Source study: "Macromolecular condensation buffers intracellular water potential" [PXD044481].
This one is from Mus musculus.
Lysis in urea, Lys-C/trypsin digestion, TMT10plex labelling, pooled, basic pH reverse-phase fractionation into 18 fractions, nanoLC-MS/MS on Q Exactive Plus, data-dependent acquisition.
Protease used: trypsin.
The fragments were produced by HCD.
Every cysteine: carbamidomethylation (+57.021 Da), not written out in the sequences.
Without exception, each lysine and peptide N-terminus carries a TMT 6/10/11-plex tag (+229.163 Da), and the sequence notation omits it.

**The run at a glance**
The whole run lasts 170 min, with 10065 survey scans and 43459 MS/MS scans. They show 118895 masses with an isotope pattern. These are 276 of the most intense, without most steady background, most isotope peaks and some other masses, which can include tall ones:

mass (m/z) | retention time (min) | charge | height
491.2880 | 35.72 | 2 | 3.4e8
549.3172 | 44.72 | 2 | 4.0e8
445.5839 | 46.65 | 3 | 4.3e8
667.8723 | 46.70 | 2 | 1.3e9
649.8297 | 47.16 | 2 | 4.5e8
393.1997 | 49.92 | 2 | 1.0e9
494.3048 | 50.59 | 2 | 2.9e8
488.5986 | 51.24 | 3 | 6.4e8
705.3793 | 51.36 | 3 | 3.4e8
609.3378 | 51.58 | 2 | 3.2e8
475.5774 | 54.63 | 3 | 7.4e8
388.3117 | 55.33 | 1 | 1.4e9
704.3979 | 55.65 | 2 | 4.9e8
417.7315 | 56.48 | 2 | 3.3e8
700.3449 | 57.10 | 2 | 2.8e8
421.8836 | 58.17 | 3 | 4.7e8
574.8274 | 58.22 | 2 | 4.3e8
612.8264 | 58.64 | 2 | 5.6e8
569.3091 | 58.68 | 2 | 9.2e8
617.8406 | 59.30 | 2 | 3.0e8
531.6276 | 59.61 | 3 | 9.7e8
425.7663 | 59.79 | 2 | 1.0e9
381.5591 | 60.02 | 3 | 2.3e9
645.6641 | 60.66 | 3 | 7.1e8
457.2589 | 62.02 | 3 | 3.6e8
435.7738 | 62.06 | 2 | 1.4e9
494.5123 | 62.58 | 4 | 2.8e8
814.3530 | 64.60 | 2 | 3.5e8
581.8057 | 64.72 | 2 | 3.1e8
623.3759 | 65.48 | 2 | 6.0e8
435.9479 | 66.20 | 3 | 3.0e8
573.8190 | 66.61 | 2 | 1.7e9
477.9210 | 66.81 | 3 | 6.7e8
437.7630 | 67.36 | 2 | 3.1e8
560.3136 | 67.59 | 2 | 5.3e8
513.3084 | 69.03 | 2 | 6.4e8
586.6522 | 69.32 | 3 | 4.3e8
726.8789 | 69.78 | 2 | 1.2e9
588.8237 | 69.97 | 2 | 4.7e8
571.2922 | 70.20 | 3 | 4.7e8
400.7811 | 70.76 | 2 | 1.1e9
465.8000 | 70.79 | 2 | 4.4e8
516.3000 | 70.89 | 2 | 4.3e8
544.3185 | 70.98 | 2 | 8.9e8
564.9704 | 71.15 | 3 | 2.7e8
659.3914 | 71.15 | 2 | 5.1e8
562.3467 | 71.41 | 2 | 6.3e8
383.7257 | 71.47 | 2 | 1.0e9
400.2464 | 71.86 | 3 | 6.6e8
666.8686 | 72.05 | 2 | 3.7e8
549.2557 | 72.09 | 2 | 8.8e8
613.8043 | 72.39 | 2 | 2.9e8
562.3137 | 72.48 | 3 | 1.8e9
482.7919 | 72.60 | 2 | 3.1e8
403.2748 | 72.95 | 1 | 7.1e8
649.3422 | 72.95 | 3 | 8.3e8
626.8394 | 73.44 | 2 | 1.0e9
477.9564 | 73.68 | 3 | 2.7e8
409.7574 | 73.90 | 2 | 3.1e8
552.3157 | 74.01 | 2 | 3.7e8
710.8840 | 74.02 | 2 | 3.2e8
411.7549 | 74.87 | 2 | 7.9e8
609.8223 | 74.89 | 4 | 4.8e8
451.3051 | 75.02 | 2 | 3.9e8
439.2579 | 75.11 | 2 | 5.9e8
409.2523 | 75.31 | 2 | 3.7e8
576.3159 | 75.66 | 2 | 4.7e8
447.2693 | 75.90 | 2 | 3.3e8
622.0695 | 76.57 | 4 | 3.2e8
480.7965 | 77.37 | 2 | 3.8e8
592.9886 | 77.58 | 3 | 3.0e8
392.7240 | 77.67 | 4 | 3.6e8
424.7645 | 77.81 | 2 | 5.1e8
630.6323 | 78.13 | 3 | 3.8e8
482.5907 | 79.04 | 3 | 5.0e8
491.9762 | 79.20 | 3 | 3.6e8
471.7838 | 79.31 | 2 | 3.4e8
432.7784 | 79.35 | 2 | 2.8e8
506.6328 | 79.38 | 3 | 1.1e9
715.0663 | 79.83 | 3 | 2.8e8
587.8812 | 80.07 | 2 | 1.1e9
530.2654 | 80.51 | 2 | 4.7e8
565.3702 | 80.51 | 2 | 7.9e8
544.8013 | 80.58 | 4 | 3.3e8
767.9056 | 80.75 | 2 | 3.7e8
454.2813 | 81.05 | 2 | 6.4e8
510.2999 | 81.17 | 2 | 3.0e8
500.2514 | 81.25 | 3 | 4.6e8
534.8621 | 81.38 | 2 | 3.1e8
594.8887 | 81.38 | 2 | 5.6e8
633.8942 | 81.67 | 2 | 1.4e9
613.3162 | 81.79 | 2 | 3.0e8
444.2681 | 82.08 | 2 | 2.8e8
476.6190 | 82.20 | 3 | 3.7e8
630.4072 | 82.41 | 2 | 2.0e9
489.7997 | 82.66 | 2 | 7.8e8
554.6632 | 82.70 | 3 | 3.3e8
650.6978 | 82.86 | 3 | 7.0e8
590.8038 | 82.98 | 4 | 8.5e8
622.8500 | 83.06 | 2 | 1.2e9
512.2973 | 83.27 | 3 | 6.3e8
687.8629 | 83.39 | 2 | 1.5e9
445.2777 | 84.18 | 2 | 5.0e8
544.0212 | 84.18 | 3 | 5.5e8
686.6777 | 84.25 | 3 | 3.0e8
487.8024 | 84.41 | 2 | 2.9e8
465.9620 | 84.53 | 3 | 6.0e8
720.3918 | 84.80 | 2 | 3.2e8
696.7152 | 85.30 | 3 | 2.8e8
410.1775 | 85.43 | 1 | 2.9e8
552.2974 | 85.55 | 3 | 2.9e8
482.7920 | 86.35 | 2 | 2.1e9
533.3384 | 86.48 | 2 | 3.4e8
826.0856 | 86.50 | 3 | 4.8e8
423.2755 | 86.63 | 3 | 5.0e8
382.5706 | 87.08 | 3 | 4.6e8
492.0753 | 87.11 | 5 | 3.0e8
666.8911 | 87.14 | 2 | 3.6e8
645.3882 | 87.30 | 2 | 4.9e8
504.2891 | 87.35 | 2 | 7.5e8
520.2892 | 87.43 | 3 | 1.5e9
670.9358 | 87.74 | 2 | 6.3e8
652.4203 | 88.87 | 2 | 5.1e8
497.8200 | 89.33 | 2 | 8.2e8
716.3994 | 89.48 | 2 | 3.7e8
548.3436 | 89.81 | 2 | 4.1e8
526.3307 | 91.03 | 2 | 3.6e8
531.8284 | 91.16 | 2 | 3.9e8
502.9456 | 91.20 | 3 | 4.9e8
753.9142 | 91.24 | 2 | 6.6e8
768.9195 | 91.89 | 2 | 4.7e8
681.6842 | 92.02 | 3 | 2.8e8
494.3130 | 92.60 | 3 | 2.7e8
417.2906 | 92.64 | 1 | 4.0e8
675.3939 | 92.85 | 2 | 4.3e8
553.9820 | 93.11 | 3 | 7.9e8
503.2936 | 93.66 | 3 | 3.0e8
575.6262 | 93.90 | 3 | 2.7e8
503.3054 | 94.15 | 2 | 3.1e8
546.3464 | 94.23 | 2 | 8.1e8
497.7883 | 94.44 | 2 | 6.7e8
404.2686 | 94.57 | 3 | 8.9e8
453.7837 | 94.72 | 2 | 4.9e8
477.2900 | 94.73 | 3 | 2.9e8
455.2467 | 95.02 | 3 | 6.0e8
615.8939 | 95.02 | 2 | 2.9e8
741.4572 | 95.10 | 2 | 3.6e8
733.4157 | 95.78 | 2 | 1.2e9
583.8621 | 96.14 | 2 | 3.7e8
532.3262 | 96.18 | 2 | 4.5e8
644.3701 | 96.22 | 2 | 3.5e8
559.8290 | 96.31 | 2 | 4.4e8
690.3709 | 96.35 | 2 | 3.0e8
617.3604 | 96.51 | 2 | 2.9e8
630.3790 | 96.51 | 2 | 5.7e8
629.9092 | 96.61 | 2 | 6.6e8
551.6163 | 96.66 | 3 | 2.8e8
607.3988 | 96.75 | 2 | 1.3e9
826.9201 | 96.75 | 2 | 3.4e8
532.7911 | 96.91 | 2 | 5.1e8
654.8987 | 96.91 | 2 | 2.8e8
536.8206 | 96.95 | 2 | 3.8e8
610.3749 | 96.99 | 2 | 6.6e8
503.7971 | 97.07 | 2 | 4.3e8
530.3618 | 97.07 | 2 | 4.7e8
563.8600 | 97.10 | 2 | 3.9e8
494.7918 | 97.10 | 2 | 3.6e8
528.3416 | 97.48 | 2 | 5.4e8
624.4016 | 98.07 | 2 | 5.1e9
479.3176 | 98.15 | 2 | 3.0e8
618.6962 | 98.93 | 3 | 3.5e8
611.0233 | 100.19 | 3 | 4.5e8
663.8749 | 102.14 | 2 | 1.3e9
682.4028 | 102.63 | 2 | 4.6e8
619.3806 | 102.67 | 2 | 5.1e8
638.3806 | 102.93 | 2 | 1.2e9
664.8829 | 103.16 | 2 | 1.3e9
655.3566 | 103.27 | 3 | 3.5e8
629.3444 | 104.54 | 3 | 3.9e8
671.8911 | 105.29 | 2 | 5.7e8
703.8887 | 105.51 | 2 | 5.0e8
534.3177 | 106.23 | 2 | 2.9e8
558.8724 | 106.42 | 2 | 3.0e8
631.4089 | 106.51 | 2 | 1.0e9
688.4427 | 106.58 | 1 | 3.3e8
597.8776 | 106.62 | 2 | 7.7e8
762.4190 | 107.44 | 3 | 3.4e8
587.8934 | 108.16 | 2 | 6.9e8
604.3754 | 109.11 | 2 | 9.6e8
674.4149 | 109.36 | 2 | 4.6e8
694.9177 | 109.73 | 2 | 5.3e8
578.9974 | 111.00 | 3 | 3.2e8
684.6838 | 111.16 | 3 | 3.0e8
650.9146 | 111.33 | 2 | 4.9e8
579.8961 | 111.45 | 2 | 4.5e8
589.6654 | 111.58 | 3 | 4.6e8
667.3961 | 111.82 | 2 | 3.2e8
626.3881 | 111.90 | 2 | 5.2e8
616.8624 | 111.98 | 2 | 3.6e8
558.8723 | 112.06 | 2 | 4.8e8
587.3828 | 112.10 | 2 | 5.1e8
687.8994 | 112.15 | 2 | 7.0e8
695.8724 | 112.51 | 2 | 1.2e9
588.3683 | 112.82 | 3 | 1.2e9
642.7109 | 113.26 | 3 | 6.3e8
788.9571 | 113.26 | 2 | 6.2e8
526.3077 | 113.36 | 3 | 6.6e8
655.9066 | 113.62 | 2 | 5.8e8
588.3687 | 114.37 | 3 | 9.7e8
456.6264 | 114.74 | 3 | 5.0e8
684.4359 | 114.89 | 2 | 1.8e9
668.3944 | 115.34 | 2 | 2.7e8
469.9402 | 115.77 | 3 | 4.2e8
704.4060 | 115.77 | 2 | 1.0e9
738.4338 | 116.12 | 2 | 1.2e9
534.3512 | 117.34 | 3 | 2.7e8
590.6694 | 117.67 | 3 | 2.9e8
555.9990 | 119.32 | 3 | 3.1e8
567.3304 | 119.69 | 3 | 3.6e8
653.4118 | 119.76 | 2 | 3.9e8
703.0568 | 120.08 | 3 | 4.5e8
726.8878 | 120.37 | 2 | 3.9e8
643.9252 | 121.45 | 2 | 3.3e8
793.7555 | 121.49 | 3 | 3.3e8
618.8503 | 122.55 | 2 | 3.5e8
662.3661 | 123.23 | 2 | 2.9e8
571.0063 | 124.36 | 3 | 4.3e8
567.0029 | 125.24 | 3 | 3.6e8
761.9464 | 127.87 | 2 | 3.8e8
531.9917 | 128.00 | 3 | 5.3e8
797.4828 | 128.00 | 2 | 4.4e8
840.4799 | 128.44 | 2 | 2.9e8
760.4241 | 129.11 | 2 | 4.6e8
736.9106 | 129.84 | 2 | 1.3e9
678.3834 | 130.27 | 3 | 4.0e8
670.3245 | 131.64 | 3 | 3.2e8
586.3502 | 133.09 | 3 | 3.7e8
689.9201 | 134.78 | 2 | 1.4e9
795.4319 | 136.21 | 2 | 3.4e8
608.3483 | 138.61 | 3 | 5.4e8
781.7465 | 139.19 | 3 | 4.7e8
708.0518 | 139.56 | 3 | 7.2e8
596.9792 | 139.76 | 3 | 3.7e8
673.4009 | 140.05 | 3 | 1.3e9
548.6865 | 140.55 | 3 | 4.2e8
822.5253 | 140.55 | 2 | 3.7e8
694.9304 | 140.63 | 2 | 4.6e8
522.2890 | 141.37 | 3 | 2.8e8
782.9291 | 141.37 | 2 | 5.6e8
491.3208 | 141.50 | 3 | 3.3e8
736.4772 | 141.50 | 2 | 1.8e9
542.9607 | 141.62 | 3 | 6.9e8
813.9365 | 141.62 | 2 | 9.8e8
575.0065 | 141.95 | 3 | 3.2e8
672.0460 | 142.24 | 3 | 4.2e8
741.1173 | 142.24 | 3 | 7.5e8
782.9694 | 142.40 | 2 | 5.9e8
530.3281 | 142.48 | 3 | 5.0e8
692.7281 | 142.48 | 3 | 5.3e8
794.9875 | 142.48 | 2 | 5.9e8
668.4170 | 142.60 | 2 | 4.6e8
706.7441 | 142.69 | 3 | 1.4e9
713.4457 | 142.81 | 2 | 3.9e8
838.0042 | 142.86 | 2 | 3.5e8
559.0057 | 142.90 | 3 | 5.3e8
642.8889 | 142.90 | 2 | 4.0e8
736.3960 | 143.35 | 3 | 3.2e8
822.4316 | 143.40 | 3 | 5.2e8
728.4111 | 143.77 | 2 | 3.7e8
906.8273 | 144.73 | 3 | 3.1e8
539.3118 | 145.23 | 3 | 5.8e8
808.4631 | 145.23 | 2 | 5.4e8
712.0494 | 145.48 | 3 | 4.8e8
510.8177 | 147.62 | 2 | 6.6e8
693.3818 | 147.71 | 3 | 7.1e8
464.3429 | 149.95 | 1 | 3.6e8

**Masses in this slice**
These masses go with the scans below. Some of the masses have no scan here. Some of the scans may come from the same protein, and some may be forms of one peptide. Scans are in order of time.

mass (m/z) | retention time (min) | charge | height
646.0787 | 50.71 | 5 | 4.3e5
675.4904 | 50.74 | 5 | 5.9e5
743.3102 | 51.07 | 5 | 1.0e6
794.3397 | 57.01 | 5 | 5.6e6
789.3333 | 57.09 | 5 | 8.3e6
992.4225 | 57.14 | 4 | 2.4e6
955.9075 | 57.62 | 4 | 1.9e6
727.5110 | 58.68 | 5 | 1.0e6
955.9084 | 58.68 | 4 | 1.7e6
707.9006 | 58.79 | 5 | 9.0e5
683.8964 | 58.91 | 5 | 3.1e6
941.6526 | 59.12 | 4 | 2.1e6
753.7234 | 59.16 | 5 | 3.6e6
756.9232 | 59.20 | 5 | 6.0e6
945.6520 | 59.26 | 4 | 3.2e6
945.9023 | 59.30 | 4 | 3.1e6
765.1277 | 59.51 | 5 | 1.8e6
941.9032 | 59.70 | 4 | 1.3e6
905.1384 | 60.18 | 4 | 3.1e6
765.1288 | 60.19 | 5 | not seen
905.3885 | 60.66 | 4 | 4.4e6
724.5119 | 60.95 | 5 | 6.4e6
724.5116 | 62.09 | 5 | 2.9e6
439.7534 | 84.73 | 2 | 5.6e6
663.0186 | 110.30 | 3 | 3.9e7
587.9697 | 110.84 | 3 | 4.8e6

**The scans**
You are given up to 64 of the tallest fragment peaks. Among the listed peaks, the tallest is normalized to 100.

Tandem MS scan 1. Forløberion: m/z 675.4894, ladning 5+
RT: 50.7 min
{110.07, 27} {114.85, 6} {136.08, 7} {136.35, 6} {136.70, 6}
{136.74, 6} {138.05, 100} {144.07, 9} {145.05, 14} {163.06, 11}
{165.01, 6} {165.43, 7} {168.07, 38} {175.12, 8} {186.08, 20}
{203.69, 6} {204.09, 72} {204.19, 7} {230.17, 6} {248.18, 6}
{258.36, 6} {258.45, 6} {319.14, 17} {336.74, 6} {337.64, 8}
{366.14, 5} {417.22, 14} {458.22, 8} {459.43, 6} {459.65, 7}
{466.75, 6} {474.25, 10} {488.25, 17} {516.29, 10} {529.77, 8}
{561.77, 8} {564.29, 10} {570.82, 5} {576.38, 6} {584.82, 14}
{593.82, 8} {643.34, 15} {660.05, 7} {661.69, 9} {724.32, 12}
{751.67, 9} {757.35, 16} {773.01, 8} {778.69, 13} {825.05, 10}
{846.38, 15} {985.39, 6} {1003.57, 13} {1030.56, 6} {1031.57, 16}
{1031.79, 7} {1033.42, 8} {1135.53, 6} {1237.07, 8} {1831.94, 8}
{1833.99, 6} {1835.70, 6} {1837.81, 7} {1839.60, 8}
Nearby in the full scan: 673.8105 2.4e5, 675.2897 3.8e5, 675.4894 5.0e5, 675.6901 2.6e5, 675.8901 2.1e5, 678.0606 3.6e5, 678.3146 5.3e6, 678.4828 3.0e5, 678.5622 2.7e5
Peaks accounted for: y1 (175.12) | y4 (417.22) | y5 (564.29) | y6 (724.32) | y8 (985.39) | b6^2+ (488.25) | b7^2+ (561.77) | HexNAc fragment oxonium (138.05) | HexNAc fragment oxonium (144.07) | HexNAc-2H2O oxonium (168.07) | HexNAc-H2O oxonium (186.08) | HexNAc oxonium (204.09) | HexHexNAc oxonium (366.14) | Y0^3+ (778.69) | Y1^3+ (846.38) | H immonium (110.07) | intact tag (230.17)
Suggested sequence: RHEEGHM(ox)LNCTCFGQGR carrying about 1038 Da of N-glycan of unsettled composition, taking the precursor as the M+1 isotope peak
Confidence: very likely

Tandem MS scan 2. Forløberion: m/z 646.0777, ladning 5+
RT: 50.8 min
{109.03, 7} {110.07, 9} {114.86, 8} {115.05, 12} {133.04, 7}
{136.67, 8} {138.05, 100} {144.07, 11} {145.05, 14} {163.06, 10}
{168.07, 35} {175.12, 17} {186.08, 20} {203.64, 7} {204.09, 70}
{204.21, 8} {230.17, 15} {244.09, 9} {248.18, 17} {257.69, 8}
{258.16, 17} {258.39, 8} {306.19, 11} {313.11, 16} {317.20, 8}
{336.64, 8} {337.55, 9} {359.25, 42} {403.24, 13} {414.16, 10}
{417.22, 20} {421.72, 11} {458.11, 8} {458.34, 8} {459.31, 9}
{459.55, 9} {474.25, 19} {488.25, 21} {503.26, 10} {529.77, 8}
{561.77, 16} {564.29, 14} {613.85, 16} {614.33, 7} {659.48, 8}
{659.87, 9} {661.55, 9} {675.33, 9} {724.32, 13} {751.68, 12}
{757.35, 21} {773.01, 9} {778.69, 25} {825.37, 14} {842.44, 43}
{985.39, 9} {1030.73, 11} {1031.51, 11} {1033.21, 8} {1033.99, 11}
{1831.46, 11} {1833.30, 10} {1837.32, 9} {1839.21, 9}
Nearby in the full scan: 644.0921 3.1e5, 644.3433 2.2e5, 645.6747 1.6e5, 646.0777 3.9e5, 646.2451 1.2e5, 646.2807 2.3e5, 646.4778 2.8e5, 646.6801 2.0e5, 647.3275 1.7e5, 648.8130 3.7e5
Peaks accounted for: none made
Suggested sequence: unknown

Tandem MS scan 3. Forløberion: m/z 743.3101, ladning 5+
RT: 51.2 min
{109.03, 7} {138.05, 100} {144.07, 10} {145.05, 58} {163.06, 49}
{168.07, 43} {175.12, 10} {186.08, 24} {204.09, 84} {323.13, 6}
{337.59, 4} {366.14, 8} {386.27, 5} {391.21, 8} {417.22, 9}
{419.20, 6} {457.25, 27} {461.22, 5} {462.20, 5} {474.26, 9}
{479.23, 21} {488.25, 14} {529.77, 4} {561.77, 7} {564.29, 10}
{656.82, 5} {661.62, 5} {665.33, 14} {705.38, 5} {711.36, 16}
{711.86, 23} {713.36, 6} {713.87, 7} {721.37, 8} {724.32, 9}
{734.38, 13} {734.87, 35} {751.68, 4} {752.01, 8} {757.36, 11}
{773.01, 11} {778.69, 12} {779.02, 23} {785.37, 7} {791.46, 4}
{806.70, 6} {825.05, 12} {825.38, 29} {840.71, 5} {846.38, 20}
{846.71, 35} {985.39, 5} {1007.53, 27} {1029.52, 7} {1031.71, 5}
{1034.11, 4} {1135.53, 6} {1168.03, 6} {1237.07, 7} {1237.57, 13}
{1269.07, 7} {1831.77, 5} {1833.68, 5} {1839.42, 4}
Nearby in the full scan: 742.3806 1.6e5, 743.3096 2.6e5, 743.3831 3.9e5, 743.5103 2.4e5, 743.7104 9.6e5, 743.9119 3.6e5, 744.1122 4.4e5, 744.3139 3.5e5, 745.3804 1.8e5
Peaks accounted for: y1 (175.12) | y4 (417.22) | y5 (564.29) | y6 (724.32) | y8 (985.39) | b1 (386.27) | b4^2+ (391.21) | b6^2+ (488.25) | b7^2+ (561.77) | HexNAc fragment oxonium (138.05) | HexNAc fragment oxonium (144.07) | HexNAc-2H2O oxonium (168.07) | HexNAc-H2O oxonium (186.08) | HexNAc oxonium (204.09) | HexHexNAc oxonium (366.14) | Y0^3+ (778.69) | Y1^3+ (846.38) | Y1^2+ (1269.07) | Y0^3+ iso1 (779.02) | Y1^3+ iso1 (846.71)
Suggested sequence: RHEEGHM(ox)LN(HexNAc2Hex6)CTCFGQGR
Confidence: very likely

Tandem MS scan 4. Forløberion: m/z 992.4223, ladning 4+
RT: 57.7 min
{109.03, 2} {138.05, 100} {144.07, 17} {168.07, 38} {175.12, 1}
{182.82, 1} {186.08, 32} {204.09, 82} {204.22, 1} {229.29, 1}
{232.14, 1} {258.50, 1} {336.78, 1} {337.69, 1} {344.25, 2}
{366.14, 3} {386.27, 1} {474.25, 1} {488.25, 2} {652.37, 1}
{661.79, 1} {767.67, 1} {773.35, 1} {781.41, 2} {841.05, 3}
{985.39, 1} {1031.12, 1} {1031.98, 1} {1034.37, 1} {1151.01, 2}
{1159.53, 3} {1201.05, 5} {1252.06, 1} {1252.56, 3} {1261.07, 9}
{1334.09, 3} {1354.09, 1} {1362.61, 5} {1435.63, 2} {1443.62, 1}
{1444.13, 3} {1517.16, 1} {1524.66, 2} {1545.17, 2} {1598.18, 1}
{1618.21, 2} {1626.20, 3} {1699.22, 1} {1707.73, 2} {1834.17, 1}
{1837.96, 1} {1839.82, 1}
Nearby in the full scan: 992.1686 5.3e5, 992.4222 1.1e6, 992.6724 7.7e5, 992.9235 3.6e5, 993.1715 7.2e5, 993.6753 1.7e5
Peaks accounted for: y1 (175.12) | y2 (232.14) | y8 (985.39) | b1 (386.27) | b3 (652.37) | b4 (781.41) | b6^2+ (488.25) | HexNAc fragment oxonium (138.05) | HexNAc fragment oxonium (144.07) | HexNAc-2H2O oxonium (168.07) | HexNAc-H2O oxonium (186.08) | HexNAc oxonium (204.09) | HexHexNAc oxonium (366.14) | Y0^3+ (773.35) | Y1^3+ (841.05) | Y0^2+ (1159.53) | Y1^2+ (1261.07) | Y1+Fuc^2+ (1334.09) | Y2^2+ (1362.61) | Y2+Fuc^2+ (1435.63) | Y3^2+ (1443.62) | Y4^2+ (1524.66) | Y3^2+ iso1 (1444.13)
Suggested sequence: RHEEGHMLN(HexNAc5Hex3Fuc1)CTCFGQGR picked at isotope +1
Confidence: very likely

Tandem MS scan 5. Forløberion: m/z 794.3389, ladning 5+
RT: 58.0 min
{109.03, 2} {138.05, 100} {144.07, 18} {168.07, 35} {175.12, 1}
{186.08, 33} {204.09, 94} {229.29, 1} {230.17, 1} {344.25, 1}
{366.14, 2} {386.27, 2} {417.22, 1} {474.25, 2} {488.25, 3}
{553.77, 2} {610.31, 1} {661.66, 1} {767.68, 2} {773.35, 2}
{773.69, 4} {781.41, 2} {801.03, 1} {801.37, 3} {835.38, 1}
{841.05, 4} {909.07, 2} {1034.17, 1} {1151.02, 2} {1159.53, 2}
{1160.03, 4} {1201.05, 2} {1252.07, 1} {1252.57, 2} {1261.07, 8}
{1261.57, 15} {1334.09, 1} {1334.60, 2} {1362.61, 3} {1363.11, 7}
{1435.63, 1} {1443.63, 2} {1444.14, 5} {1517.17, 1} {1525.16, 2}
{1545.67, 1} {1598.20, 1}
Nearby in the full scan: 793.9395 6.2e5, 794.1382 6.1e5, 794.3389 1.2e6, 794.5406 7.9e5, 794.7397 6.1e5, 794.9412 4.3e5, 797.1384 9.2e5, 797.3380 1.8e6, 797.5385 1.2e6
Peaks accounted for: y1 (175.12) | y4 (417.22) | b1 (386.27) | b4 (781.41) | b6^2+ (488.25) | b7^2+ (553.77) | b8^2+ (610.31) | HexNAc fragment oxonium (138.05) | HexNAc fragment oxonium (144.07) | HexNAc-2H2O oxonium (168.07) | HexNAc-H2O oxonium (186.08) | HexNAc oxonium (204.09) | HexHexNAc oxonium (366.14) | Y0^3+ (773.35) | Y1^3+ (841.05) | Y0^2+ (1159.53) | Y1^2+ (1261.07) | Y1+Fuc^2+ (1334.09) | Y2^2+ (1362.61) | Y2+Fuc^2+ (1435.63) | Y3^2+ (1443.63) | intact tag (230.17) | Y0^3+ iso1 (773.69) | Y0^2+ iso1 (1160.03) | Y1^2+ iso1 (1261.57) | Y1+Fuc^2+ iso1 (1334.60) | Y2^2+ iso1 (1363.11) | Y3^2+ iso1 (1444.14)
Suggested sequence: RHEEGHMLN(HexNAc5Hex3Fuc1)CTCFGQGR picked at isotope +2
Confidence: very likely

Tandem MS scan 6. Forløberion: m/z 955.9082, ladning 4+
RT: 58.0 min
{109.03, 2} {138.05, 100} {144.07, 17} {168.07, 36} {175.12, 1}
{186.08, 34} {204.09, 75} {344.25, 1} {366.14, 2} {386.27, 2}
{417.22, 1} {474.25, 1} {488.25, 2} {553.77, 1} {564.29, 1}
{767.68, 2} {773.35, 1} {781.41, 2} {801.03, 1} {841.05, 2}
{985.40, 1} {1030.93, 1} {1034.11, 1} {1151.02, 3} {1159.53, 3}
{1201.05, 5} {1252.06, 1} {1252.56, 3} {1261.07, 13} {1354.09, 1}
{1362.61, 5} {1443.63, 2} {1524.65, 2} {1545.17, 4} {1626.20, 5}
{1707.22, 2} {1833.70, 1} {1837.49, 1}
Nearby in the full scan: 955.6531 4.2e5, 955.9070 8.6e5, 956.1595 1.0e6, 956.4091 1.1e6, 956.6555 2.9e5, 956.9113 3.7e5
Peaks accounted for: y1 (175.12) | y4 (417.22) | y5 (564.29) | y8 (985.40) | b1 (386.27) | b4 (781.41) | b6^2+ (488.25) | b7^2+ (553.77) | HexNAc fragment oxonium (138.05) | HexNAc fragment oxonium (144.07) | HexNAc-2H2O oxonium (168.07) | HexNAc-H2O oxonium (186.08) | HexNAc oxonium (204.09) | HexHexNAc oxonium (366.14) | Y0^3+ (773.35) | Y1^3+ (841.05) | Y0^2+ (1159.53) | Y1^2+ (1261.07) | Y2^2+ (1362.61) | Y3^2+ (1443.63) | Y4^2+ (1524.65)
Suggested sequence: RHEEGHMLN(HexNAc5Hex3)CTCFGQGR picked at isotope +1
Confidence: very likely

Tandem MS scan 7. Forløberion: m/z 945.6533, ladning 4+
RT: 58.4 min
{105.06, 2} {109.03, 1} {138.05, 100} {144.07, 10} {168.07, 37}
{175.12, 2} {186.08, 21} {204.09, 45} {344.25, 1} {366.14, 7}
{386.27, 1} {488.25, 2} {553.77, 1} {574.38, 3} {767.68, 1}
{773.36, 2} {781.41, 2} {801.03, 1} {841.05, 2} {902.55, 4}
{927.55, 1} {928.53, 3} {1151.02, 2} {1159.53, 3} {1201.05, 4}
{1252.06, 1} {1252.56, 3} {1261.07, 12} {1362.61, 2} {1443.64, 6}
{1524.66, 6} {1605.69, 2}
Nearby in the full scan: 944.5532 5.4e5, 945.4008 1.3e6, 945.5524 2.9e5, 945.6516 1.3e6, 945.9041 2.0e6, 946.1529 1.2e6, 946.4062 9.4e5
Peaks accounted for: y1 (175.12) | b1 (386.27) | b4 (781.41) | b6^2+ (488.25) | b7^2+ (553.77) | HexNAc fragment oxonium (138.05) | HexNAc fragment oxonium (144.07) | HexNAc-2H2O oxonium (168.07) | HexNAc-H2O oxonium (186.08) | HexNAc oxonium (204.09) | HexHexNAc oxonium (366.14) | Y0^3+ (773.36) | Y1^3+ (841.05) | Y0^2+ (1159.53) | Y1^2+ (1261.07) | Y2^2+ (1362.61) | Y3^2+ (1443.64) | Y4^2+ (1524.66) | Y5^2+ (1605.69)
Suggested sequence: RHEEGHMLN(HexNAc4Hex4)CTCFGQGR picked at isotope +1
Confidence: very likely

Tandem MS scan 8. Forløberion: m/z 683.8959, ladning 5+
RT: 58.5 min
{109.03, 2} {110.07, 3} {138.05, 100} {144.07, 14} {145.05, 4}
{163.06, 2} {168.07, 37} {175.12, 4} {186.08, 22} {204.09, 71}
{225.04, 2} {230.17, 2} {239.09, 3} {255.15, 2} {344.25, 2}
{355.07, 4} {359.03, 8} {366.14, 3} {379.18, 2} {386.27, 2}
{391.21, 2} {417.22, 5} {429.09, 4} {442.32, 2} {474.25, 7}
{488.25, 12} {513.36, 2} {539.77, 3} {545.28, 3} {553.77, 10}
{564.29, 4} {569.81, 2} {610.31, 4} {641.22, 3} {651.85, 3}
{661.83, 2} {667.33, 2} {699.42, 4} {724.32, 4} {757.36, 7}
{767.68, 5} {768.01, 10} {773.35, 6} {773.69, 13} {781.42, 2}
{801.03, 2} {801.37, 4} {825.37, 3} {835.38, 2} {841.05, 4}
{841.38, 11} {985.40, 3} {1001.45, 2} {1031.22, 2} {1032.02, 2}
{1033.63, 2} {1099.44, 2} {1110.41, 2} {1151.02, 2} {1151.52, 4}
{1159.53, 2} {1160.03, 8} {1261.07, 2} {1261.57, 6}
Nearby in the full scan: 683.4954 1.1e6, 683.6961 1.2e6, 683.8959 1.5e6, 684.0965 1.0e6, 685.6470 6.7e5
Peaks accounted for: y1 (175.12) | y4 (417.22) | y5 (564.29) | y6 (724.32) | y7 (825.37) | y8 (985.40) | y9 (1099.44) | b1 (386.27) | b4 (781.42) | b4^2+ (391.21) | b6^2+ (488.25) | b7^2+ (553.77) | b8^2+ (610.31) | b9^2+ (667.33) | HexNAc fragment oxonium (138.05) | HexNAc fragment oxonium (144.07) | HexNAc-2H2O oxonium (168.07) | HexNAc-H2O oxonium (186.08) | HexNAc oxonium (204.09) | HexHexNAc oxonium (366.14) | Y0^3+ (773.35) | Y1^3+ (841.05) | Y0^2+ (1159.53) | Y1^2+ (1261.07) | H immonium (110.07) | intact tag (230.17) | Y0^3+ iso1 (773.69) | Y1^3+ iso1 (841.38) | Y0^2+ iso1 (1160.03) | Y1^2+ iso1 (1261.57)
Suggested sequence: RHEEGHMLN(HexNAc3Hex3)CTCFGQGR picked at isotope +2
Confidence: very likely

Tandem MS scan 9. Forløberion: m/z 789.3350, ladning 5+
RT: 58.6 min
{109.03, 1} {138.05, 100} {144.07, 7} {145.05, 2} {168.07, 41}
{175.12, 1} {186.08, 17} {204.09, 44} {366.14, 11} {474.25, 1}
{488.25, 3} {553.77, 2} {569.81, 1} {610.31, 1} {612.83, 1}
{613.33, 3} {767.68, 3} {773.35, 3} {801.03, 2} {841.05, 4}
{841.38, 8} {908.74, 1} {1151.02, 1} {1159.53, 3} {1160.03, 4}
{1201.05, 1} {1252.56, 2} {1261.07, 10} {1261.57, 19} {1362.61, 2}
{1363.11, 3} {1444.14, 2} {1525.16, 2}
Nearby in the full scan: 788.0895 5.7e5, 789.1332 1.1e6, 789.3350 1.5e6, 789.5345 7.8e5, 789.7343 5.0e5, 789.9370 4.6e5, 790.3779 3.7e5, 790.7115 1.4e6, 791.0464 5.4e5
Peaks accounted for: y1 (175.12) | b6^2+ (488.25) | b7^2+ (553.77) | b8^2+ (610.31) | HexNAc fragment oxonium (138.05) | HexNAc fragment oxonium (144.07) | HexNAc-2H2O oxonium (168.07) | HexNAc-H2O oxonium (186.08) | HexNAc oxonium (204.09) | HexHexNAc oxonium (366.14) | Y0^3+ (773.35) | Y1^3+ (841.05) | Y2^3+ (908.74) | Y0^2+ (1159.53) | Y1^2+ (1261.07) | Y2^2+ (1362.61) | Y1^3+ iso1 (841.38) | Y0^2+ iso1 (1160.03) | Y1^2+ iso1 (1261.57) | Y2^2+ iso1 (1363.11)
Suggested sequence: RHEEGHMLN(HexNAc4Hex5)CTCFGQGR picked at isotope +2
Confidence: very likely

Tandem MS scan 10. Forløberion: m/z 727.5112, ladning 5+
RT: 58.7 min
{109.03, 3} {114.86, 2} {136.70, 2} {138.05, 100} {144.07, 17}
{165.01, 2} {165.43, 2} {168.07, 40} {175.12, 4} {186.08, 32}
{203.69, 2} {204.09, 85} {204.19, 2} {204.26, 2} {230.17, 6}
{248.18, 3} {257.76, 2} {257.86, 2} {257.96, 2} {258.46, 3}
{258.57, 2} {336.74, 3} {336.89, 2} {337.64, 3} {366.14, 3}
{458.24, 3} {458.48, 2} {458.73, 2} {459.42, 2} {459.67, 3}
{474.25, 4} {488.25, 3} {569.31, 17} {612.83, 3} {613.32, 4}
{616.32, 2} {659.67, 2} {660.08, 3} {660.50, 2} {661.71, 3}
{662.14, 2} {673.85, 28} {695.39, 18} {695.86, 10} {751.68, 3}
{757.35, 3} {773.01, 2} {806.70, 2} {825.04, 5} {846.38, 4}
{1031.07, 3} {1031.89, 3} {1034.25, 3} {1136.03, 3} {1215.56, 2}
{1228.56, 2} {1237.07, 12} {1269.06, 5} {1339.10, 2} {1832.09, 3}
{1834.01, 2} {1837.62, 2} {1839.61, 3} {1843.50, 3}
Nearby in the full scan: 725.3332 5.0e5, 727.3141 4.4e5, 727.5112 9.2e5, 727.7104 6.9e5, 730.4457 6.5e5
Peaks accounted for: none made
Suggested sequence: no confident match

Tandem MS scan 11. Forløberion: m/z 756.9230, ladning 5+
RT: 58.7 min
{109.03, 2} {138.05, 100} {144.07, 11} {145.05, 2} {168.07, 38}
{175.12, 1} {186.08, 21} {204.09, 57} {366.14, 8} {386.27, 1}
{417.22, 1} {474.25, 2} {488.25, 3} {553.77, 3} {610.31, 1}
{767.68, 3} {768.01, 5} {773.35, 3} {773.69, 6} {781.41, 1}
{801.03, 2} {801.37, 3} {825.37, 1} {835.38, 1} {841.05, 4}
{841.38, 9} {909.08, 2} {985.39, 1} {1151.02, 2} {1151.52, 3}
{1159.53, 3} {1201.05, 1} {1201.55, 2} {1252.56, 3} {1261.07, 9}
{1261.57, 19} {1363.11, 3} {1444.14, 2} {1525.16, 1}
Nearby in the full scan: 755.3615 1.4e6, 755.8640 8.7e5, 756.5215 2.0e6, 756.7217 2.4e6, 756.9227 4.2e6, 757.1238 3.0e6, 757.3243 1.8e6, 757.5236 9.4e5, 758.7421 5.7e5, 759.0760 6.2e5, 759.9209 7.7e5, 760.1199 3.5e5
Peaks accounted for: y1 (175.12) | y4 (417.22) | y7 (825.37) | y8 (985.39) | b1 (386.27) | b4 (781.41) | b6^2+ (488.25) | b7^2+ (553.77) | b8^2+ (610.31) | HexNAc fragment oxonium (138.05) | HexNAc fragment oxonium (144.07) | HexNAc-2H2O oxonium (168.07) | HexNAc-H2O oxonium (186.08) | HexNAc oxonium (204.09) | HexHexNAc oxonium (366.14) | Y0^3+ (773.35) | Y1^3+ (841.05) | Y0^2+ (1159.53) | Y1^2+ (1261.07) | Y0^3+ iso1 (773.69) | Y1^3+ iso1 (841.38) | Y1^2+ iso1 (1261.57)
Suggested sequence: RHEEGHMLN(HexNAc4Hex4)CTCFGQGR picked at isotope +2
Confidence: very likely

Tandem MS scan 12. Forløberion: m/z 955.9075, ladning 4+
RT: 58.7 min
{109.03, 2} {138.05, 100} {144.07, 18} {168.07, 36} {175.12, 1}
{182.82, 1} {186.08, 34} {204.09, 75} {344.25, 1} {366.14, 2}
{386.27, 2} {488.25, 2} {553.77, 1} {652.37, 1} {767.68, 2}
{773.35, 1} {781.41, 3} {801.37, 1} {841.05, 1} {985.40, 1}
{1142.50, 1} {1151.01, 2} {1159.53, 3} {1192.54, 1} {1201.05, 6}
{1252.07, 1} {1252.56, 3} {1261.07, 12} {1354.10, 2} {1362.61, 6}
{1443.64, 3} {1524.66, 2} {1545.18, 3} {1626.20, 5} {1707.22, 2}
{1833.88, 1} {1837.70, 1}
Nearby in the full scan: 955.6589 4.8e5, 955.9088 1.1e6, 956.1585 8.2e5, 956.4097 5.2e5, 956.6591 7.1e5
Peaks accounted for: y1 (175.12) | y8 (985.40) | b1 (386.27) | b3 (652.37) | b4 (781.41) | b6^2+ (488.25) | b7^2+ (553.77) | HexNAc fragment oxonium (138.05) | HexNAc fragment oxonium (144.07) | HexNAc-2H2O oxonium (168.07) | HexNAc-H2O oxonium (186.08) | HexNAc oxonium (204.09) | HexHexNAc oxonium (366.14) | Y0^3+ (773.35) | Y1^3+ (841.05) | Y0^2+ (1159.53) | Y1^2+ (1261.07) | Y2^2+ (1362.61) | Y3^2+ (1443.64) | Y4^2+ (1524.66)
Suggested sequence: RHEEGHMLN(HexNAc5Hex3)CTCFGQGR picked at isotope +1
Confidence: very likely

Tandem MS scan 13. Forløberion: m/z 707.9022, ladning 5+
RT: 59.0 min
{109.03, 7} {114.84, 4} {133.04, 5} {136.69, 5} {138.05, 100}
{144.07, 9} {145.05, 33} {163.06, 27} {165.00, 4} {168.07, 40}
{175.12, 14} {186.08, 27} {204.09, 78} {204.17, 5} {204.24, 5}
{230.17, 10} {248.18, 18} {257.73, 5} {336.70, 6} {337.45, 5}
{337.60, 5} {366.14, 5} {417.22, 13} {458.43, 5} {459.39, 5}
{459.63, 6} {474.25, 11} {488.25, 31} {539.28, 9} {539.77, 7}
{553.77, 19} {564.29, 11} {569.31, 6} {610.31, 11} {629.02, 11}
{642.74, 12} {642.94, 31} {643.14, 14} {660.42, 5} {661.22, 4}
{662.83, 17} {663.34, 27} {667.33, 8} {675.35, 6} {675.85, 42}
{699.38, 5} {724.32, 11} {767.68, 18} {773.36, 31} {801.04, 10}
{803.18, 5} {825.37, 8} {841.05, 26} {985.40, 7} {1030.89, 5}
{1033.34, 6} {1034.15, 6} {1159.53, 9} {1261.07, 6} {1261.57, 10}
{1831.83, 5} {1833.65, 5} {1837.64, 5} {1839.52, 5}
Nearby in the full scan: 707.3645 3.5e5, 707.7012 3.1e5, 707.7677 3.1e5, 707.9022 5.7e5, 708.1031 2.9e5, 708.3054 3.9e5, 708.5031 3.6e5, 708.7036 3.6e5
Peaks accounted for: y1 (175.12) | y4 (417.22) | y5 (564.29) | y6 (724.32) | y7 (825.37) | y8 (985.40) | b6^2+ (488.25) | b7^2+ (553.77) | b8^2+ (610.31) | b9^2+ (667.33) | HexNAc fragment oxonium (138.05) | HexNAc fragment oxonium (144.07) | HexNAc-2H2O oxonium (168.07) | HexNAc-H2O oxonium (186.08) | HexNAc oxonium (204.09) | HexHexNAc oxonium (366.14) | Y0^3+ (773.36) | Y1^3+ (841.05) | Y0^2+ (1159.53) | Y1^2+ (1261.07) | C(cam) immonium (133.04) | intact tag (230.17) | Y1^2+ iso1 (1261.57)
Suggested sequence: RHEEGHMLN(HexNAc2Hex5)CTCFGQGR picked at isotope +1
Confidence: very likely

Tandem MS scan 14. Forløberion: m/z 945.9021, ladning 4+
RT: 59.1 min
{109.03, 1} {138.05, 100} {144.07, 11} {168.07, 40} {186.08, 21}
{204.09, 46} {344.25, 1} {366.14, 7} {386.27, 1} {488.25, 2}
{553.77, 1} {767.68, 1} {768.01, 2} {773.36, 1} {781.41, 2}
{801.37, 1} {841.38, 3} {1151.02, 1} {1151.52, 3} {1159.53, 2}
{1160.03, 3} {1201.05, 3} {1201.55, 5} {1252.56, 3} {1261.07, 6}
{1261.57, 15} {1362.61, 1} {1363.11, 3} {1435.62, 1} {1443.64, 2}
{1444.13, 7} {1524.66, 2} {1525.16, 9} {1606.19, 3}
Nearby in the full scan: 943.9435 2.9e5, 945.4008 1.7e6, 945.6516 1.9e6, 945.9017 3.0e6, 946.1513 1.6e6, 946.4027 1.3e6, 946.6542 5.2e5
Peaks accounted for: b1 (386.27) | b4 (781.41) | b6^2+ (488.25) | b7^2+ (553.77) | HexNAc fragment oxonium (138.05) | HexNAc fragment oxonium (144.07) | HexNAc-2H2O oxonium (168.07) | HexNAc-H2O oxonium (186.08) | HexNAc oxonium (204.09) | HexHexNAc oxonium (366.14) | Y0^3+ (773.36) | Y0^2+ (1159.53) | Y1^2+ (1261.07) | Y2^2+ (1362.61) | Y3^2+ (1443.64) | Y4^2+ (1524.66) | Y0^2+ iso1 (1160.03) | Y1^2+ iso1 (1261.57) | Y2^2+ iso1 (1363.11) | Y3^2+ iso1 (1444.13) | Y4^2+ iso1 (1525.16)
Suggested sequence: RHEEGHMLN(HexNAc4Hex4)CTCFGQGR picked at isotope +2
Confidence: very likely

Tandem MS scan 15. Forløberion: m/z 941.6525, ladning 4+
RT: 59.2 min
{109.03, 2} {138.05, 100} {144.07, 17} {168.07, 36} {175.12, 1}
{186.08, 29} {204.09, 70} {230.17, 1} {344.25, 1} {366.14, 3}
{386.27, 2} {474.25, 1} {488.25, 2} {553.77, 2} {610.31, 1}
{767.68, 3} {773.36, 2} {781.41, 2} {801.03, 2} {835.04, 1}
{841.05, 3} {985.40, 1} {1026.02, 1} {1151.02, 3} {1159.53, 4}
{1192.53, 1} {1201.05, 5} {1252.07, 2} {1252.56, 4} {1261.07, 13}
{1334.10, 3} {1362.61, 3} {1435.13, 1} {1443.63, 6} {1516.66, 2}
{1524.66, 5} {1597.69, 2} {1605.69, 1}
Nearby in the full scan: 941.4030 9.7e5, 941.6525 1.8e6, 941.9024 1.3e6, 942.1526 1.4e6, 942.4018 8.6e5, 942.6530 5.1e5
Peaks accounted for: y1 (175.12) | y8 (985.40) | b1 (386.27) | b4 (781.41) | b6^2+ (488.25) | b7^2+ (553.77) | b8^2+ (610.31) | HexNAc fragment oxonium (138.05) | HexNAc fragment oxonium (144.07) | HexNAc-2H2O oxonium (168.07) | HexNAc-H2O oxonium (186.08) | HexNAc oxonium (204.09) | HexHexNAc oxonium (366.14) | Y0^3+ (773.36) | Y1^3+ (841.05) | Y0^2+ (1159.53) | Y1^2+ (1261.07) | Y1+Fuc^2+ (1334.10) | Y2^2+ (1362.61) | Y3^2+ (1443.63) | Y4^2+ (1524.66) | Y5^2+ (1605.69) | intact tag (230.17)
Suggested sequence: RHEEGHMLN(HexNAc4Hex3Fuc1)CTCFGQGR picked at isotope +1
Confidence: very likely

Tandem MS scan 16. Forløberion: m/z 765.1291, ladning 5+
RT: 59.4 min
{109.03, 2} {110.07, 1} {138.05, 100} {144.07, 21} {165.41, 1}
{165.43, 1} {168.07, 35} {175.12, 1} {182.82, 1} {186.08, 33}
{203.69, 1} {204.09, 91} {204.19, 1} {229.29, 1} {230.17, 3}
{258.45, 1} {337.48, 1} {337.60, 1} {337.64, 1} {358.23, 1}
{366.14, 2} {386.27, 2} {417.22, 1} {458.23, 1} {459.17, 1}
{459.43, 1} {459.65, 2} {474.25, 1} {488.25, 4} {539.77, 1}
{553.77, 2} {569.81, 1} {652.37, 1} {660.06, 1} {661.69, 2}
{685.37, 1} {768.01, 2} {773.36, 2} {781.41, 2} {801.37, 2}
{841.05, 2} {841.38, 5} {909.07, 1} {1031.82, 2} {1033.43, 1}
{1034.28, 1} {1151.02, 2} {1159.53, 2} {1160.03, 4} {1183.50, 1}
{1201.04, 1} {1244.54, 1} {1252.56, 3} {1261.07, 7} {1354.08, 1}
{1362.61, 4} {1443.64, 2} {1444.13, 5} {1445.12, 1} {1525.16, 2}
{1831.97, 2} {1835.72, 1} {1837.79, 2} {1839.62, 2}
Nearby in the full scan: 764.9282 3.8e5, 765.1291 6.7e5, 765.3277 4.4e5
Peaks accounted for: y1 (175.12) | y4 (417.22) | b1 (386.27) | b3 (652.37) | b4 (781.41) | b6^2+ (488.25) | b7^2+ (553.77) | HexNAc fragment oxonium (138.05) | HexNAc fragment oxonium (144.07) | HexNAc-2H2O oxonium (168.07) | HexNAc-H2O oxonium (186.08) | HexNAc oxonium (204.09) | HexHexNAc oxonium (366.14) | Y0^3+ (773.36) | Y1^3+ (841.05) | Y0^2+ (1159.53) | Y1^2+ (1261.07) | Y2^2+ (1362.61) | Y3^2+ (1443.64) | H immonium (110.07) | intact tag (230.17) | Y1^3+ iso1 (841.38) | Y0^2+ iso1 (1160.03) | Y3^2+ iso1 (1444.13)
Suggested sequence: RHEEGHMLN(HexNAc5Hex3)CTCFGQGR picked at isotope +2
Confidence: very likely

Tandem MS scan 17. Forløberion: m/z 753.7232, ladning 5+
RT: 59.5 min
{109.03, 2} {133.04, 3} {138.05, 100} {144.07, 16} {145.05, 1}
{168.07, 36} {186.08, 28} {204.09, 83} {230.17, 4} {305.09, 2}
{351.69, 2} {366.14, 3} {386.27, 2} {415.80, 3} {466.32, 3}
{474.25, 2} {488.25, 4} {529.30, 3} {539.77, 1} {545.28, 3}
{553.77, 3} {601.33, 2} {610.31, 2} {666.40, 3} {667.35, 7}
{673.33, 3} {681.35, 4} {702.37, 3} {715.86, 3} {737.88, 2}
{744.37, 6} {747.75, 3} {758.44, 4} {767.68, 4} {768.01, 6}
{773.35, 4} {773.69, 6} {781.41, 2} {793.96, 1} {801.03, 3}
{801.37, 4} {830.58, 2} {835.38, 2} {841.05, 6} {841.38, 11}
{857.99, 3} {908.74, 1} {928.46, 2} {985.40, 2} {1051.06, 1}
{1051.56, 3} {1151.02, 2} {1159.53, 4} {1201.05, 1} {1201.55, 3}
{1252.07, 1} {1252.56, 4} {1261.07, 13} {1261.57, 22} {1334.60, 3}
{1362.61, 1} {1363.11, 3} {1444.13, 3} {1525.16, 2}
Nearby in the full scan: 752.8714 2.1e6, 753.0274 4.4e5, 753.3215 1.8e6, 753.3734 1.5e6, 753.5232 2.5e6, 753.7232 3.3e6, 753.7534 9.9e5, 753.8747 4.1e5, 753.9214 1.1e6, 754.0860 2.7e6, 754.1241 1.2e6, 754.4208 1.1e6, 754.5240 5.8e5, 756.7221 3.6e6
Peaks accounted for: y8 (985.40) | b1 (386.27) | b4 (781.41) | b6^2+ (488.25) | b7^2+ (553.77) | b8^2+ (610.31) | HexNAc fragment oxonium (138.05) | HexNAc fragment oxonium (144.07) | HexNAc-2H2O oxonium (168.07) | HexNAc-H2O oxonium (186.08) | HexNAc oxonium (204.09) | HexHexNAc oxonium (366.14) | Y0^3+ (773.35) | Y1^3+ (841.05) | Y2^3+ (908.74) | Y0^2+ (1159.53) | Y1^2+ (1261.07) | Y2^2+ (1362.61) | C(cam) immonium (133.04) | intact tag (230.17) | Y0^3+ iso1 (773.69) | Y1^3+ iso1 (841.38) | Y1^2+ iso1 (1261.57) | Y2^2+ iso1 (1363.11)
Suggested sequence: RHEEGHMLN(HexNAc4Hex3Fuc1)CTCFGQGR picked at isotope +2
Confidence: very likely

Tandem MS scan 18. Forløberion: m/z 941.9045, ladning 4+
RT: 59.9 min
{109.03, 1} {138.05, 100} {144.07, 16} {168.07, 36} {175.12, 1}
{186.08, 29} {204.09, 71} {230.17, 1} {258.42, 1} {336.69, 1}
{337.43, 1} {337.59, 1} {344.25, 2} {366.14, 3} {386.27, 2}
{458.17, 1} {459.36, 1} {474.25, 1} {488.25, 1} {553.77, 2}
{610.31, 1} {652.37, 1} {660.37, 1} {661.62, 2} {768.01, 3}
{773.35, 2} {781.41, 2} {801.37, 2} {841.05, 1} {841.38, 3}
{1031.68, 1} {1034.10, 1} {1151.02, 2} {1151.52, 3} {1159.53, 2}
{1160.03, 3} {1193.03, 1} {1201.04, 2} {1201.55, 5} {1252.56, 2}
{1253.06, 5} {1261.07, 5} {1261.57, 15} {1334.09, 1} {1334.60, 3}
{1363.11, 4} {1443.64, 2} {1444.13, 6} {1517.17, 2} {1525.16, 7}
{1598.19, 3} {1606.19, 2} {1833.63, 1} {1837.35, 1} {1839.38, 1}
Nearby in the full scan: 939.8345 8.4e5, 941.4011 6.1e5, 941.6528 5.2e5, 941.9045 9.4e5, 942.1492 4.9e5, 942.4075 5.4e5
Peaks accounted for: y1 (175.12) | b1 (386.27) | b3 (652.37) | b4 (781.41) | b6^2+ (488.25) | b7^2+ (553.77) | b8^2+ (610.31) | HexNAc fragment oxonium (138.05) | HexNAc fragment oxonium (144.07) | HexNAc-2H2O oxonium (168.07) | HexNAc-H2O oxonium (186.08) | HexNAc oxonium (204.09) | HexHexNAc oxonium (366.14) | Y0^3+ (773.35) | Y1^3+ (841.05) | Y0^2+ (1159.53) | Y1^2+ (1261.07) | Y1+Fuc^2+ (1334.09) | Y3^2+ (1443.64) | intact tag (230.17) | Y1^3+ iso1 (841.38) | Y0^2+ iso1 (1160.03) | Y1^2+ iso1 (1261.57) | Y1+Fuc^2+ iso1 (1334.60) | Y3^2+ iso1 (1444.13)
Suggested sequence: RHEEGHMLN(HexNAc4Hex3Fuc1)CTCFGQGR picked at isotope +2
Confidence: very likely

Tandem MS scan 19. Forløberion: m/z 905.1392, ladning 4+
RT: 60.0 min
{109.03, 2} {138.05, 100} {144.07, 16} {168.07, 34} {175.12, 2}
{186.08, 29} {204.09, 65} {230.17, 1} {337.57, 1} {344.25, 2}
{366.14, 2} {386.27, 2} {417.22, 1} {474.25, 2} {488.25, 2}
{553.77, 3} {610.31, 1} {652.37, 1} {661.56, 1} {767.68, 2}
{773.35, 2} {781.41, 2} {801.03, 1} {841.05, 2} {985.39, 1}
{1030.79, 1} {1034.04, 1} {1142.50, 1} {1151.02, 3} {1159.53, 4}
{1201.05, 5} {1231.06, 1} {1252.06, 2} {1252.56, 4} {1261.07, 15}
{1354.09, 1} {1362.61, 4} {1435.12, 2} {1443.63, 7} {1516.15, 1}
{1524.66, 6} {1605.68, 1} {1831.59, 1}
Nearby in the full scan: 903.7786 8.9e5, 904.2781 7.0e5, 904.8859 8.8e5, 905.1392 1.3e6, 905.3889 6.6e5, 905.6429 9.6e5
Peaks accounted for: y1 (175.12) | y4 (417.22) | y8 (985.39) | b1 (386.27) | b3 (652.37) | b4 (781.41) | b6^2+ (488.25) | b7^2+ (553.77) | b8^2+ (610.31) | HexNAc fragment oxonium (138.05) | HexNAc fragment oxonium (144.07) | HexNAc-2H2O oxonium (168.07) | HexNAc-H2O oxonium (186.08) | HexNAc oxonium (204.09) | HexHexNAc oxonium (366.14) | Y0^3+ (773.35) | Y1^3+ (841.05) | Y0^2+ (1159.53) | Y1^2+ (1261.07) | Y2^2+ (1362.61) | Y3^2+ (1443.63) | Y4^2+ (1524.66) | Y5^2+ (1605.68) | intact tag (230.17)
Suggested sequence: RHEEGHMLN(HexNAc4Hex3)CTCFGQGR picked at isotope +1
Confidence: very likely

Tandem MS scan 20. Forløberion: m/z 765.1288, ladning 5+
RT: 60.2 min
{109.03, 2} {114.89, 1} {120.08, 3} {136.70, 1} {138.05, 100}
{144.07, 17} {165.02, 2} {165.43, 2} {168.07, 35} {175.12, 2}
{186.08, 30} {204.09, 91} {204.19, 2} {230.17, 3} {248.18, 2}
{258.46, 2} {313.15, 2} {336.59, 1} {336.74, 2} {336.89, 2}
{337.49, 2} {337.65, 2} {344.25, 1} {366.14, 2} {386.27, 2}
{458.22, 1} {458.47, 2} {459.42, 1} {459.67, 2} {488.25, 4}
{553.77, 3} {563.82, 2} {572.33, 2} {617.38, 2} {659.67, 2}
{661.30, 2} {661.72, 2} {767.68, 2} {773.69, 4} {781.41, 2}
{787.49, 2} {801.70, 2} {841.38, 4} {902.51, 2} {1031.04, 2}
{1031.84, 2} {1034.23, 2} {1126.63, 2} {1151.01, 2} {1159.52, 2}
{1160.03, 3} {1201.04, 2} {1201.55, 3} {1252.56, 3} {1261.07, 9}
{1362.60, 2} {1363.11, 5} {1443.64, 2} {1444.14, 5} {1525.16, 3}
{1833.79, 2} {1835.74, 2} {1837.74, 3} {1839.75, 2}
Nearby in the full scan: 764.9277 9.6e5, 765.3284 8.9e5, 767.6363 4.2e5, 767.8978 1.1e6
Peaks accounted for: y1 (175.12) | b1 (386.27) | b4 (781.41) | b6^2+ (488.25) | b7^2+ (553.77) | HexNAc fragment oxonium (138.05) | HexNAc fragment oxonium (144.07) | HexNAc-2H2O oxonium (168.07) | HexNAc-H2O oxonium (186.08) | HexNAc oxonium (204.09) | HexHexNAc oxonium (366.14) | Y0^2+ (1159.52) | Y1^2+ (1261.07) | Y2^2+ (1362.60) | Y3^2+ (1443.64) | F immonium (120.08) | intact tag (230.17) | Y0^2+ iso1 (1160.03) | Y2^2+ iso1 (1363.11) | Y3^2+ iso1 (1444.14)
Suggested sequence: RHEEGHMLN(HexNAc5Hex3)CTCFGQGR picked at isotope +2
Confidence: very likely

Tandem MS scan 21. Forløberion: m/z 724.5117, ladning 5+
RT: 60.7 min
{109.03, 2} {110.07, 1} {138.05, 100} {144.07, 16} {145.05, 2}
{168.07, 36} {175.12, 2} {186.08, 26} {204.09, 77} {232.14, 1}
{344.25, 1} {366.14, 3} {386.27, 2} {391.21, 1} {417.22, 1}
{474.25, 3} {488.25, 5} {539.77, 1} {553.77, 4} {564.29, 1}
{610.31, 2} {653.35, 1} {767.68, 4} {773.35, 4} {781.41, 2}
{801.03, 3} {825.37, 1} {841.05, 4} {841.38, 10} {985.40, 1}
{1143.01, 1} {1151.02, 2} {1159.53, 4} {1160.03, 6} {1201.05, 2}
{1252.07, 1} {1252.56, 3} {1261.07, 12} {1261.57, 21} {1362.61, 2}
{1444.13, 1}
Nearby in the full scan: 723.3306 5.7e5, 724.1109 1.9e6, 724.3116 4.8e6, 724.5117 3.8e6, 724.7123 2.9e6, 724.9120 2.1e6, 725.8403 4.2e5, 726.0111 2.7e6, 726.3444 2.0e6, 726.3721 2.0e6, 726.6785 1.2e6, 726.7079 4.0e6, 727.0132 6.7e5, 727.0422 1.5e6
Peaks accounted for: y1 (175.12) | y2 (232.14) | y4 (417.22) | y5 (564.29) | y7 (825.37) | y8 (985.40) | b1 (386.27) | b4 (781.41) | b4^2+ (391.21) | b6^2+ (488.25) | b7^2+ (553.77) | b8^2+ (610.31) | HexNAc fragment oxonium (138.05) | HexNAc fragment oxonium (144.07) | HexNAc-2H2O oxonium (168.07) | HexNAc-H2O oxonium (186.08) | HexNAc oxonium (204.09) | HexHexNAc oxonium (366.14) | Y0^3+ (773.35) | Y1^3+ (841.05) | Y0^2+ (1159.53) | Y1^2+ (1261.07) | Y2^2+ (1362.61) | H immonium (110.07) | Y1^3+ iso1 (841.38) | Y0^2+ iso1 (1160.03) | Y1^2+ iso1 (1261.57)
Suggested sequence: RHEEGHMLN(HexNAc4Hex3)CTCFGQGR picked at isotope +2
Confidence: very likely

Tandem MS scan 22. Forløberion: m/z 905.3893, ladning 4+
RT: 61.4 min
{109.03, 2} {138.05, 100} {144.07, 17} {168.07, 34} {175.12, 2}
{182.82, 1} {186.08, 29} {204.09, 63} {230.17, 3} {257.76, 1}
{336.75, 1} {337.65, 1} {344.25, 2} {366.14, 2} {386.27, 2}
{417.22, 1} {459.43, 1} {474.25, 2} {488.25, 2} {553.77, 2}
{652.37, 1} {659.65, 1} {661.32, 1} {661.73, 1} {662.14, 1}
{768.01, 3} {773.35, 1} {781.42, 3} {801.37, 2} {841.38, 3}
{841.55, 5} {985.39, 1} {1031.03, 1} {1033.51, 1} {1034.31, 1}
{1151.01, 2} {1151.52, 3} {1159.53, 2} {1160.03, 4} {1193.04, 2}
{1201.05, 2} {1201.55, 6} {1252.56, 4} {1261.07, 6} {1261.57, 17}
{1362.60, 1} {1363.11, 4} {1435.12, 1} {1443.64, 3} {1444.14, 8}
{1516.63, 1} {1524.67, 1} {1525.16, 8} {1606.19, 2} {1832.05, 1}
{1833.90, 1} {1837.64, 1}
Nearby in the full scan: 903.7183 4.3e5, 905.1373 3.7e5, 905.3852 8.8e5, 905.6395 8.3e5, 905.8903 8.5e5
Peaks accounted for: y1 (175.12) | y4 (417.22) | y8 (985.39) | b1 (386.27) | b3 (652.37) | b4 (781.42) | b6^2+ (488.25) | b7^2+ (553.77) | HexNAc fragment oxonium (138.05) | HexNAc fragment oxonium (144.07) | HexNAc-2H2O oxonium (168.07) | HexNAc-H2O oxonium (186.08) | HexNAc oxonium (204.09) | HexHexNAc oxonium (366.14) | Y0^3+ (773.35) | Y0^2+ (1159.53) | Y1^2+ (1261.07) | Y2^2+ (1362.60) | Y3^2+ (1443.64) | Y4^2+ (1524.67) | intact tag (230.17) | Y0^2+ iso1 (1160.03) | Y1^2+ iso1 (1261.57) | Y2^2+ iso1 (1363.11) | Y3^2+ iso1 (1444.14) | Y4^2+ iso1 (1525.16)
Suggested sequence: RHEEGHMLN(HexNAc4Hex3)CTCFGQGR picked at isotope +2
Confidence: very likely

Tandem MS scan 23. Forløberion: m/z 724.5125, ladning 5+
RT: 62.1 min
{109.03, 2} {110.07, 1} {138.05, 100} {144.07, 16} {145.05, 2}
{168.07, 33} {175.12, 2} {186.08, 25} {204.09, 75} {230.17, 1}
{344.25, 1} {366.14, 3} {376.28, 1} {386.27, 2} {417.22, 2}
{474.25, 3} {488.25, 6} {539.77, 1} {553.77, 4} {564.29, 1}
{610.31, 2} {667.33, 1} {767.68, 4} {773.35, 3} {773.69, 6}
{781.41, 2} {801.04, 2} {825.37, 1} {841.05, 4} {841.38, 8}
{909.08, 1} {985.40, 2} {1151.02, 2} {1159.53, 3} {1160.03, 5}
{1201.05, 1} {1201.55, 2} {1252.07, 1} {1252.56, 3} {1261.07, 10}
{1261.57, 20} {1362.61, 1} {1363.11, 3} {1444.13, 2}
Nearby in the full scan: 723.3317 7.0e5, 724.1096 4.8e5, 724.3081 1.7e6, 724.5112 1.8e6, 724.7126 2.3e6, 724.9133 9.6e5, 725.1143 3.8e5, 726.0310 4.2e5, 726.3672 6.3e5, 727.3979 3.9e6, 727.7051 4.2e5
Peaks accounted for: y1 (175.12) | y4 (417.22) | y5 (564.29) | y7 (825.37) | y8 (985.40) | b1 (386.27) | b4 (781.41) | b6^2+ (488.25) | b7^2+ (553.77) | b8^2+ (610.31) | b9^2+ (667.33) | HexNAc fragment oxonium (138.05) | HexNAc fragment oxonium (144.07) | HexNAc-2H2O oxonium (168.07) | HexNAc-H2O oxonium (186.08) | HexNAc oxonium (204.09) | HexHexNAc oxonium (366.14) | Y0^3+ (773.35) | Y1^3+ (841.05) | Y0^2+ (1159.53) | Y1^2+ (1261.07) | Y2^2+ (1362.61) | H immonium (110.07) | intact tag (230.17) | Y0^3+ iso1 (773.69) | Y1^3+ iso1 (841.38) | Y0^2+ iso1 (1160.03) | Y1^2+ iso1 (1261.57) | Y2^2+ iso1 (1363.11)
Suggested sequence: RHEEGHMLN(HexNAc4Hex3)CTCFGQGR picked at isotope +2
Confidence: very likely

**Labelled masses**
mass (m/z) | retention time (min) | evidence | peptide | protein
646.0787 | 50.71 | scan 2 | not assigned | -
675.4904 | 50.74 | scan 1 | RHEEGHM(ox)LNCTCFGQGR with an N-glycan of about 1038 Da, composition not settled, taking the precursor as the M+1 isotope peak | Fn1
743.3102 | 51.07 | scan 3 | RHEEGHM(ox)LN(HexNAc2Hex6)CTCFGQGR | Fn1
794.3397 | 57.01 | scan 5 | RHEEGHMLN(HexNAc5Hex3Fuc1)CTCFGQGR picked at isotope +2 | Fn1
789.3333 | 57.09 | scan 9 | RHEEGHMLN(HexNAc4Hex5)CTCFGQGR picked at isotope +2 | Fn1
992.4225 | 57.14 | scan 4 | RHEEGHMLN(HexNAc5Hex3Fuc1)CTCFGQGR picked at isotope +1 | Fn1
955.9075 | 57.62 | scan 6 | RHEEGHMLN(HexNAc5Hex3)CTCFGQGR picked at isotope +1 | Fn1
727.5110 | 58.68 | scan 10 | not assigned | -
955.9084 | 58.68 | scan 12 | RHEEGHMLN(HexNAc5Hex3)CTCFGQGR picked at isotope +1 | Fn1
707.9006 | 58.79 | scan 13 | RHEEGHMLN(HexNAc2Hex5)CTCFGQGR picked at isotope +1 | Fn1
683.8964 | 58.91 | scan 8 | RHEEGHMLN(HexNAc3Hex3)CTCFGQGR picked at isotope +2 | Fn1
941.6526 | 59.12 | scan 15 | RHEEGHMLN(HexNAc4Hex3Fuc1)CTCFGQGR picked at isotope +1 | Fn1
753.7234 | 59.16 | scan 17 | RHEEGHMLN(HexNAc4Hex3Fuc1)CTCFGQGR picked at isotope +2 | Fn1
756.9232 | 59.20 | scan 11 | RHEEGHMLN(HexNAc4Hex4)CTCFGQGR picked at isotope +2 | Fn1
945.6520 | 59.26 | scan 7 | RHEEGHMLN(HexNAc4Hex4)CTCFGQGR picked at isotope +1 | Fn1
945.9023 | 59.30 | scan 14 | RHEEGHMLN(HexNAc4Hex4)CTCFGQGR picked at isotope +2 | Fn1
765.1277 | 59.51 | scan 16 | RHEEGHMLN(HexNAc5Hex3)CTCFGQGR picked at isotope +2 | Fn1
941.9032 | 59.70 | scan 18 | RHEEGHMLN(HexNAc4Hex3Fuc1)CTCFGQGR picked at isotope +2 | Fn1
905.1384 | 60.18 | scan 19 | RHEEGHMLN(HexNAc4Hex3)CTCFGQGR picked at isotope +1 | Fn1
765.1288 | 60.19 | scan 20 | RHEEGHMLN(HexNAc5Hex3)CTCFGQGR picked at isotope +2 | Fn1
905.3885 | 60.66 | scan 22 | RHEEGHMLN(HexNAc4Hex3)CTCFGQGR picked at isotope +2 | Fn1
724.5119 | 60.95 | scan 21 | RHEEGHMLN(HexNAc4Hex3)CTCFGQGR picked at isotope +2 | Fn1
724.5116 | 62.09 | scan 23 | RHEEGHMLN(HexNAc4Hex3)CTCFGQGR picked at isotope +2 | Fn1
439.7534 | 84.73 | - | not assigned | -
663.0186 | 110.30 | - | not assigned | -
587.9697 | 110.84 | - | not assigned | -